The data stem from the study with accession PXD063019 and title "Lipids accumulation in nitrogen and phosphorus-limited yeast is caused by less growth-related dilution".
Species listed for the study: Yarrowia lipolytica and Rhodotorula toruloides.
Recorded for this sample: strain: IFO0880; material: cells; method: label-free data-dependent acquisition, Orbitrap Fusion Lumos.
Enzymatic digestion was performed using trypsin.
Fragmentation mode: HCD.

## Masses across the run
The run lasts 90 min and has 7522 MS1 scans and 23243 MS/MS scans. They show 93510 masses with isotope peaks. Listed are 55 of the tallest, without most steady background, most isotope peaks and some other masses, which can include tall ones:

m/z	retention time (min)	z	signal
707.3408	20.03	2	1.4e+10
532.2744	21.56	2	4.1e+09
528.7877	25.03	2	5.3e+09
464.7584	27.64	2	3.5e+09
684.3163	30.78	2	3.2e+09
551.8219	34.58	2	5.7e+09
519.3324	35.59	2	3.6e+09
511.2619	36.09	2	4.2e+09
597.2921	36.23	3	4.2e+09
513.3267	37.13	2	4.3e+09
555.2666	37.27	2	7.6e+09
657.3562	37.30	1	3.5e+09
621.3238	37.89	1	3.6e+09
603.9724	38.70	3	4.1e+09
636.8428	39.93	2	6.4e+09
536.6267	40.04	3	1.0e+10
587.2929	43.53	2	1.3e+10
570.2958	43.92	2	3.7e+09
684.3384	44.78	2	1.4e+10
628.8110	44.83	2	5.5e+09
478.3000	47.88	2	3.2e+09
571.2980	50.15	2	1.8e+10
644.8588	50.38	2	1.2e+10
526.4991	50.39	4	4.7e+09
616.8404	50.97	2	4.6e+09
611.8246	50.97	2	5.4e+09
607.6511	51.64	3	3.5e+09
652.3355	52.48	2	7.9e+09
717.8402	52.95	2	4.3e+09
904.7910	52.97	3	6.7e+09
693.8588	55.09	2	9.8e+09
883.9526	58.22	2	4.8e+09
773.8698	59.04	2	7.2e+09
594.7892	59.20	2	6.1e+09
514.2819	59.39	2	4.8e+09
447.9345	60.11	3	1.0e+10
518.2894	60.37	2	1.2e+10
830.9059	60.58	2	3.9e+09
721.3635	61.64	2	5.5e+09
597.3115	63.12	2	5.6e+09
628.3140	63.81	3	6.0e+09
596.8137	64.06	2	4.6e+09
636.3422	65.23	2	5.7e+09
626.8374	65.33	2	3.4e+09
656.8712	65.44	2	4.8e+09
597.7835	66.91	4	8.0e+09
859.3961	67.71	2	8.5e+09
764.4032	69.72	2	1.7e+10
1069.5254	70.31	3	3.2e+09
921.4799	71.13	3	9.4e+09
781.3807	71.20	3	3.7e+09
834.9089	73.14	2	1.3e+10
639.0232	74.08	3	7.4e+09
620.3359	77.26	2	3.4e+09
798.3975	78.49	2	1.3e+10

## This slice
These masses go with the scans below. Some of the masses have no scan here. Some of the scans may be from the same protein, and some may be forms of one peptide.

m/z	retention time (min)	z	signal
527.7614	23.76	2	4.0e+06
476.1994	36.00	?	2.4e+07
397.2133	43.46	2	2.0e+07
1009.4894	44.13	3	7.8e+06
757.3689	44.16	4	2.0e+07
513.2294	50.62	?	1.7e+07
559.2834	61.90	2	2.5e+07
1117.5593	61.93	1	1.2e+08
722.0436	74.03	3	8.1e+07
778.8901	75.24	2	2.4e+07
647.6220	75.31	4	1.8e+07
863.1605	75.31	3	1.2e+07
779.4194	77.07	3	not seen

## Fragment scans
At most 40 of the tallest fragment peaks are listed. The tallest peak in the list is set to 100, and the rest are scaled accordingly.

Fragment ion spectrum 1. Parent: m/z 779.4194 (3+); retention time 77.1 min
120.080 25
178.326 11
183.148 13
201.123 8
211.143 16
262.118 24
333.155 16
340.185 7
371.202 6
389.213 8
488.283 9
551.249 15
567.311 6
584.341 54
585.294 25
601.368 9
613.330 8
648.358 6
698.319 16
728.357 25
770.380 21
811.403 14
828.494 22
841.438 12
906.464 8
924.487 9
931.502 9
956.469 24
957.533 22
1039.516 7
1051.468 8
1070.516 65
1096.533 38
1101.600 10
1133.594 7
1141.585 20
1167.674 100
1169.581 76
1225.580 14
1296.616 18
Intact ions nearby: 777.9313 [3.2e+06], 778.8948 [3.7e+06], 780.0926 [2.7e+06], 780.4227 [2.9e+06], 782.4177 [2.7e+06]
Labelled peaks: 389.213 = y3 +QNK, 488.283 = y4 +V, 601.368 = y5 +L, 828.494 = y8 +GGI, 957.533 = y9 +E, 1167.674 = y11 +PL, 584.341 = y11^2, 371.202 = b3 +RVD, 613.330 = b5 +EI, 728.357 = b6 +D, 841.438 = b7 +I, 956.469 = b8 +D, 1070.516 = b9 +N, 1169.581 = b10 +V, 585.294 = b10^2, 120.080 = b2-17^2, 1141.585 = a10, 183.148 = PL-28 internal, 211.143 = PL internal, 340.185 = PLE internal, 567.311 = PLEGGI internal
Best hit: RVDEIDIDNVPLEGGILVQNK (0.99)
From: Enoyl reductase (ER) domain-containing protein (FGENESH: predicted gene_9.408, A0A0K3CPT9)

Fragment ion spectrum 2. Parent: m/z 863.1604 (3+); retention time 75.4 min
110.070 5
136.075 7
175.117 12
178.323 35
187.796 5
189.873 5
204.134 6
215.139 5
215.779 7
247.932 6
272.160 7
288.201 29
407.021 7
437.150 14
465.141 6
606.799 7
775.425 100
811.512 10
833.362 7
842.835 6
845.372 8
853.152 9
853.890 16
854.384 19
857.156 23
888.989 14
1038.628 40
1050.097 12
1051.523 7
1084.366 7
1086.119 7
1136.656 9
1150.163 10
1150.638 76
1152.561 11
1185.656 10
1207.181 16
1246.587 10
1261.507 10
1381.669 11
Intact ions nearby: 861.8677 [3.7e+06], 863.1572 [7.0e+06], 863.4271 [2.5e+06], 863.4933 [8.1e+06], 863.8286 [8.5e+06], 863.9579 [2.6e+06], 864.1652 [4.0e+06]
Labelled peaks: 175.117 = y1 +R, 288.201 = y2 +L, 1038.628 = y9, 272.160 = b3 +SLA, 775.425 = b15^2, 888.989 = b17^2 +VQ, 1086.119 = b21^2, 1150.638 = b22^2 +E, 1207.181 = b23^2 +L, 1050.097 = y19-17^2, 1185.656 = y22-17^2, 857.156 = precursor-18^3
Best hit: SLASIAARPRPSINDVQPILAELR (0.90)
From: RHTO0S04e08196g1_1 (RHTO0S_04e08196g, A0A061AQ72)

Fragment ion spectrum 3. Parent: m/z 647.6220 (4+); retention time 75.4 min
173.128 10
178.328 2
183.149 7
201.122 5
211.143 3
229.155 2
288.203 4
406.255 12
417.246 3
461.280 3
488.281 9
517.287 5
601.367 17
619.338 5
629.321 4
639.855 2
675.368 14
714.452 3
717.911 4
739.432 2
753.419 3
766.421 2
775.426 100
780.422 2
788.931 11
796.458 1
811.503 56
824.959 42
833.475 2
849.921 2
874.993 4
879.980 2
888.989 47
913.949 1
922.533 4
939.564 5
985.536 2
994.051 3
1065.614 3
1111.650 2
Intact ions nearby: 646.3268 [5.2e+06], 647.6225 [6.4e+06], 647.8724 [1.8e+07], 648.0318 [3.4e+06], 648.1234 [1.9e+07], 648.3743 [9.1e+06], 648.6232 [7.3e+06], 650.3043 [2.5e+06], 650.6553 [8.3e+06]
Same neutral mass as scan 2, at another charge and at about the same time. Recurring here: scan 2's b15^2, b17^2 and y2.
Labelled peaks: 288.203 = y2 +LR, 417.246 = y3 +E, 488.281 = y4 +A, 601.367 = y5 +L, 714.452 = y6 +I, 811.503 = y7 +P, 406.255 = y7^2, 939.564 = y8 +Q, 796.458 = y22^3, 201.122 = b2 +SL, 717.911 = b14^2, 775.426 = b15^2 +D, 517.287 = b15^3, 824.959 = b16^2 +V, 888.989 = b17^2 +Q, 994.051 = b19^2 +PI, 922.533 = y8-17, 461.280 = y8-18^2, 753.419 = b8-17, 766.421 = b15-18^2, 879.980 = b17-18^2, 985.536 = b19-17^2, 173.128 = a2, 183.149 = PI-28 internal, 211.143 = PI internal
Best hit: SLASIAARPRPSINDVQPILAELR (0.90)
From: RHTO0S04e08196g1_1 (RHTO0S_04e08196g, A0A061AQ72)

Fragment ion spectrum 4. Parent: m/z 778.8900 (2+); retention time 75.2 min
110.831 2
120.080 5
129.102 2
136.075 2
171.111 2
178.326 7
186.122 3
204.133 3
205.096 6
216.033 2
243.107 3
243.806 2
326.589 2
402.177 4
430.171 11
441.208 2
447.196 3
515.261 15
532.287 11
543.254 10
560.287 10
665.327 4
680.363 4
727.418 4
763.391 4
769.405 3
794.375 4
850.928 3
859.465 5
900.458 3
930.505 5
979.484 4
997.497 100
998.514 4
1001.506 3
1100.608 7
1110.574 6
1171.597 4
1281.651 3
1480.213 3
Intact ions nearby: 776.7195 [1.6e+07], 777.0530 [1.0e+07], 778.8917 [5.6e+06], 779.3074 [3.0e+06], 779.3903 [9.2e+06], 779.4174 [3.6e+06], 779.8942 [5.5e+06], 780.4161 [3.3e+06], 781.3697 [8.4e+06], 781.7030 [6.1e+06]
Labelled peaks: none made
Best hit: no confident match

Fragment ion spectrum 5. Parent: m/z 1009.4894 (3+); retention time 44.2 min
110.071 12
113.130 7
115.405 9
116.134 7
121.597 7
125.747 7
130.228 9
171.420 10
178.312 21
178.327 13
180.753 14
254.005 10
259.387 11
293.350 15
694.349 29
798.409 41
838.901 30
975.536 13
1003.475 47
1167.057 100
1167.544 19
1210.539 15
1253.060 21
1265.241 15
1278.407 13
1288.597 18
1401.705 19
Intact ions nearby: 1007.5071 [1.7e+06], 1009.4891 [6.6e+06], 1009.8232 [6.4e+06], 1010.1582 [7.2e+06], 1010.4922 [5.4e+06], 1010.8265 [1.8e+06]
Labelled peaks: 798.409 = y8, 838.901 = y17^2, 1167.057 = y24^2, 1288.597 = y27^2 +AGD, 694.349 = b7, 1003.475 = precursor-18^3, 110.071 = H immonium
Best hit: HSLLAGDPIASNSSPNPSATSSHPSPSASPR (0.60)
From: Putative ubiquitin-protein ligase (FGENESH: predicted gene_2.282, A0A0K3C9C9), if the peptide is right

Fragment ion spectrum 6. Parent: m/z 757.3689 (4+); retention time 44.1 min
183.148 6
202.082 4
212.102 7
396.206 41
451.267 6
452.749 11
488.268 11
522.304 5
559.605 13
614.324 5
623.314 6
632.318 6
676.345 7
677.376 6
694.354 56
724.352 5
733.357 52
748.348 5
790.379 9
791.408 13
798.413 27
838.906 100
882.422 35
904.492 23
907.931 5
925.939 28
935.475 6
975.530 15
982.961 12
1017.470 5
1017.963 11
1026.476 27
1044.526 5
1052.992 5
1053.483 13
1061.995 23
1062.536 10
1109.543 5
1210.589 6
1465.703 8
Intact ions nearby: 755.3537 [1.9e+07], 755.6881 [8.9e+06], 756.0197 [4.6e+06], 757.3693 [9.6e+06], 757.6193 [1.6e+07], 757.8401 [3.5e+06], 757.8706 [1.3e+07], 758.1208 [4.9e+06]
Labelled peaks: 614.324 = y6, 798.413 = y8 +PS, 935.475 = y9 +H, 1109.543 = y11 +SS, 1210.589 = y12 +T, 1465.703 = y15 +PSA, 733.357 = y15^2, 790.379 = y16^2 +N, 838.906 = y17^2 +P, 559.605 = y17^3, 882.422 = y18^2 +S, 925.939 = y19^2 +S, 982.961 = y20^2 +N, 1026.476 = y21^2 +S, 1061.995 = y22^2 +A, 451.267 = b4, 522.304 = b5 +A, 694.354 = b7 +GD, 791.408 = b8 +P, 396.206 = b8^2, 904.492 = b9 +I, 452.749 = b9^2, 975.530 = b10 +A, 488.268 = b10^2, 632.318 = b13^2 +SNS, 1017.470 = y21-18^2, 1017.963 = y21-17^2, 1052.992 = y22-18^2, 1053.483 = y22-17^2, 676.345 = b7-18, 623.314 = b13-18^2, 202.082 = SN internal, 212.102 = PN internal
Best hit: HSLLAGDPIASNSSPNPSATSSHPSPSASPR (0.99)
From: Putative ubiquitin-protein ligase (FGENESH: predicted gene_2.282, A0A0K3C9C9)

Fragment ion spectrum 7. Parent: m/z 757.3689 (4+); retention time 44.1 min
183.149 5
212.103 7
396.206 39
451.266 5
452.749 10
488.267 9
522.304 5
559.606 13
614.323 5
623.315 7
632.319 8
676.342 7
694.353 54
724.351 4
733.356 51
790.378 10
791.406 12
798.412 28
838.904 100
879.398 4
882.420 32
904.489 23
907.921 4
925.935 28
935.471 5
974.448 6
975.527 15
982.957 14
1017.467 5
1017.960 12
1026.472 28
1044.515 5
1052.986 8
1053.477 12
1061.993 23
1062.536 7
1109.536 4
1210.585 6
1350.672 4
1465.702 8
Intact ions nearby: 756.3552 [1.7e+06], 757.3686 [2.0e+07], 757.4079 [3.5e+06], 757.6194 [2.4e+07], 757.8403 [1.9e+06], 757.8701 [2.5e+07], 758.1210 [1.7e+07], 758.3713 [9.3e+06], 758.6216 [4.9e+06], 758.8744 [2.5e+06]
The same precursor as scan 6 and at about the same time. Recurring here: scan 6's y16^2, y17^2, y17^3, y18^2, y19^2, y20^2, y21^2 and y22^2.
Labelled peaks: 614.323 = y6, 798.412 = y8 +PS, 935.471 = y9 +H, 1109.536 = y11 +SS, 1210.585 = y12 +T, 1465.702 = y15 +PSA, 733.356 = y15^2, 790.378 = y16^2 +N, 838.904 = y17^2 +P, 559.606 = y17^3, 882.420 = y18^2 +S, 925.935 = y19^2 +S, 982.957 = y20^2 +N, 1026.472 = y21^2 +S, 1061.993 = y22^2 +A, 451.266 = b4, 522.304 = b5 +A, 694.353 = b7 +GD, 791.406 = b8 +P, 396.206 = b8^2, 904.489 = b9 +I, 452.749 = b9^2, 975.527 = b10 +A, 488.267 = b10^2, 632.319 = b13^2 +SNS, 1350.672 = b14 +S, 974.448 = y20-17^2, 1017.467 = y21-18^2, 1017.960 = y21-17^2, 1052.986 = y22-18^2, 1053.477 = y22-17^2, 676.342 = b7-18, 623.315 = b13-18^2, 212.103 = PN internal
Best hit: HSLLAGDPIASNSSPNPSATSSHPSPSASPR (0.99)
From: Putative ubiquitin-protein ligase (FGENESH: predicted gene_2.282, A0A0K3C9C9)

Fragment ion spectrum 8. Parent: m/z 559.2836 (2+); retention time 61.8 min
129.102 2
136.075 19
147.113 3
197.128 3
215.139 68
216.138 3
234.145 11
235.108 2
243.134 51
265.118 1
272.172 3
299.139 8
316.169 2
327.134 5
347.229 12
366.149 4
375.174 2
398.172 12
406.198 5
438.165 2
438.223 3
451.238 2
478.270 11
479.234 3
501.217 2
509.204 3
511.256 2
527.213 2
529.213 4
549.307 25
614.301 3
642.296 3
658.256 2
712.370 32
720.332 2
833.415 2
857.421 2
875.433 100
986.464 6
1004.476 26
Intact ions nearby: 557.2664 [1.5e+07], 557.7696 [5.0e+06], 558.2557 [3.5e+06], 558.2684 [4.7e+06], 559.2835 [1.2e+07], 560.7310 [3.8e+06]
Labelled peaks: 147.113 = y1 +K, 234.145 = y2 +S, 347.229 = y3 +L, 478.270 = y4 +M, 549.307 = y5 +A, 712.370 = y6 +Y, 875.433 = y7 +Y, 438.223 = y7^2, 1004.476 = y8 +E, 243.134 = b2 +LE, 406.198 = b3 +Y, 129.102 = y1-18, 857.421 = y7-18, 986.464 = y8-18, 215.139 = a2, 235.108 = YA internal, 299.139 = YY-28 internal, 316.169 = AML internal, 327.134 = YY internal, 366.149 = YAM internal, 398.172 = YYA internal, 479.234 = YAML internal, 527.213 = EYYA internal, 529.213 = YYAM internal, 136.075 = Y immonium
Best hit: LEYYAMLSK (0.99)
From: 60S ribosomal protein L30 (AAT19DRAFT_8647, A0A2T0AHU8)

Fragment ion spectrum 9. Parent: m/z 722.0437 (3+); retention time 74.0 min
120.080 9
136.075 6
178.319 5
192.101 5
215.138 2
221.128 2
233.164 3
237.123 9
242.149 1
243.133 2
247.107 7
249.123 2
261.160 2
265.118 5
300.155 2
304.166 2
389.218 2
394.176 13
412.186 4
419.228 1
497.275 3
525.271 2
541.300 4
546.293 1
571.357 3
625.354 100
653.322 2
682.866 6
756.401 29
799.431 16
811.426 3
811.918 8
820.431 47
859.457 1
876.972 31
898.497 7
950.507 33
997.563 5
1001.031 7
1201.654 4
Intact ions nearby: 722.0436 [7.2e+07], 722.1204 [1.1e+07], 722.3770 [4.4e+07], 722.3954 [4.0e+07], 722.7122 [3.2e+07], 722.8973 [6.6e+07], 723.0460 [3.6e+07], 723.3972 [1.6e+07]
Labelled peaks: 571.357 = y5, 625.354 = y12^2, 682.866 = y13^2 +D, 756.401 = y14^2 +F, 820.431 = y15^2 +Q, 876.972 = y16^2 +L, 950.507 = y17^2 +F, 1001.031 = y18^2 +T, 265.118 = b2 +YT, 412.186 = b3 +F, 525.271 = b4 +L, 653.322 = b5 +Q, 811.426 = y8-17, 811.918 = y15-17^2, 247.107 = b2-18, 394.176 = b3-18, 237.123 = a2, 497.275 = a4, 221.128 = TF-28 internal, 233.164 = FL-28 internal, 242.149 = LQ internal, 249.123 = TF internal, 261.160 = FL internal, 389.218 = FLQ internal, 120.080 = F immonium, 136.075 = Y immonium
Best hit: YTFLQFDPAPRAGEPLVSR (0.99)
From: Serine/threonine-protein phosphatase (FGENESH: predicted gene_1.603, A0A061AM61)
Looks chimeric with: LEGFVVPVEAVER [z=2] - 243.133 = b2, 300.155 = b3, 546.293 = b5, 799.431 = y7, 898.497 = y8, 997.563 = y9, 1201.654 = y11

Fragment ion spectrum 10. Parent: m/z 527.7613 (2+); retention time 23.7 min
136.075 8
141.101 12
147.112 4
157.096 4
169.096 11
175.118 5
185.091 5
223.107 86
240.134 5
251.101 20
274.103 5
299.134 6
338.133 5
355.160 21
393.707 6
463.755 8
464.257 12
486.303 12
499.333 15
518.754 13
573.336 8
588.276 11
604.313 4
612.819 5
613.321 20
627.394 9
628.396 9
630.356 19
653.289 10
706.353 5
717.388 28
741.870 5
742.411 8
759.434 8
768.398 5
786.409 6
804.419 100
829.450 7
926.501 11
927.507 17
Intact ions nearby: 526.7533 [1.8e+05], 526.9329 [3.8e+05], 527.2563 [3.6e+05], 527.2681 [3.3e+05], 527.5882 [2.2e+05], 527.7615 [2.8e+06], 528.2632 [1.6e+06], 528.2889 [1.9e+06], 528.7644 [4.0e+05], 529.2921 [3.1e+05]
Labelled peaks: 175.118 = y1 +R, 486.303 = y4 +PTI, 573.336 = y5 +S, 630.356 = y6 +G, 717.388 = y7 +S, 804.419 = y8 +S, 251.101 = b2 +SY, 338.133 = b3 +S, 786.409 = y8-18, 393.707 = y8-18^2, 223.107 = a2, 518.754 = precursor-18^2, 157.096 = SP-28 internal, 185.091 = SP internal, 136.075 = Y immonium
Best hit: SYSSGSPTIR (0.99)
From: RHTO0S08e01662g1_1 (RHTO0S_08e01662g, A0A061B1T8)

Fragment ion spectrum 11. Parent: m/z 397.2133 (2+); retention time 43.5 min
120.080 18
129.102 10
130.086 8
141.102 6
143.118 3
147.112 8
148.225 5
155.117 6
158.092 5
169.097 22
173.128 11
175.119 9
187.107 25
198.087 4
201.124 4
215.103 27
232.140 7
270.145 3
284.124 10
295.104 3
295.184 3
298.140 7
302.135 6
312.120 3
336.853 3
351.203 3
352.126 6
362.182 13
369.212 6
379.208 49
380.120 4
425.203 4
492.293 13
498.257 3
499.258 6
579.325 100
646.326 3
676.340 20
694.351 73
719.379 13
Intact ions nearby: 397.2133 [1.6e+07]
Labelled peaks: 175.119 = y1 +R, 232.140 = y2 +G, 379.208 = y3 +F, 492.293 = y4 +I, 579.325 = y5 +S, 694.351 = y6 +D, 215.103 = b2 +VD, 302.135 = b3 +S, 158.092 = y1-17, 362.182 = y3-17, 676.340 = y6-18, 284.124 = b3-18, 187.107 = a2, 173.128 = SI-28 internal, 201.124 = SI internal, 120.080 = F immonium
Best hit: VDSIFGR (0.99)
From: BY PROTMAP: gi|342320871|gb|EGU12809.1| SCF E3 ubiquitin ligase complex F-box protein grrA [Rhodotorula glutinis ATCC 204091] (FGENESH: predicted gene_5.144, A0A0K3CCV1)

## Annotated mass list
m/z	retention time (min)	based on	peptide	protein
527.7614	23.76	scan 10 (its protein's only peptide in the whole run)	SYSSGSPTIR	RHTO0S08e01662g1_1 (A0A061B1T8) (rests on one peptide)
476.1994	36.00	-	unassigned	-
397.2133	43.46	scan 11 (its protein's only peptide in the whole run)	VDSIFGR	BY PROTMAP: gi|342320871|gb|EGU12809.1| SCF E3 ubiquitin ligase complex F-box protein grrA [Rhodotorula glutinis ATCC 204091] (A0A0K3CCV1) (rests on one peptide)
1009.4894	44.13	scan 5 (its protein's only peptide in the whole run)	HSLLAGDPIASNSSPNPSATSSHPSPSASPR (uncertain)	Putative ubiquitin-protein ligase (A0A0K3C9C9), if the peptide is right (rests on one peptide)
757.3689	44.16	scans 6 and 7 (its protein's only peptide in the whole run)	HSLLAGDPIASNSSPNPSATSSHPSPSASPR	Putative ubiquitin-protein ligase (A0A0K3C9C9) (rests on one peptide)
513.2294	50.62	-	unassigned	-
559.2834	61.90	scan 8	LEYYAMLSK	60S ribosomal protein L30 (A0A2T0AHU8)
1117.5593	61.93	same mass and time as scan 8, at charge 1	LEYYAMLSK	60S ribosomal protein L30 (A0A2T0AHU8)
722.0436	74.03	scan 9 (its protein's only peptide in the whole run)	YTFLQFDPAPRAGEPLVSR	Serine/threonine-protein phosphatase (A0A061AM61) (rests on one peptide)
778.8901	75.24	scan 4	unassigned	-
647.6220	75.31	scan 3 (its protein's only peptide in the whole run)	SLASIAARPRPSINDVQPILAELR	RHTO0S04e08196g1_1 (A0A061AQ72) (rests on one peptide)
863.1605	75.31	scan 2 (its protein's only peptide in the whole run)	SLASIAARPRPSINDVQPILAELR	RHTO0S04e08196g1_1 (A0A061AQ72) (rests on one peptide)
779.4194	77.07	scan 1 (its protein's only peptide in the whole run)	RVDEIDIDNVPLEGGILVQNK	Enoyl reductase (ER) domain-containing protein (A0A0K3CPT9) (rests on one peptide)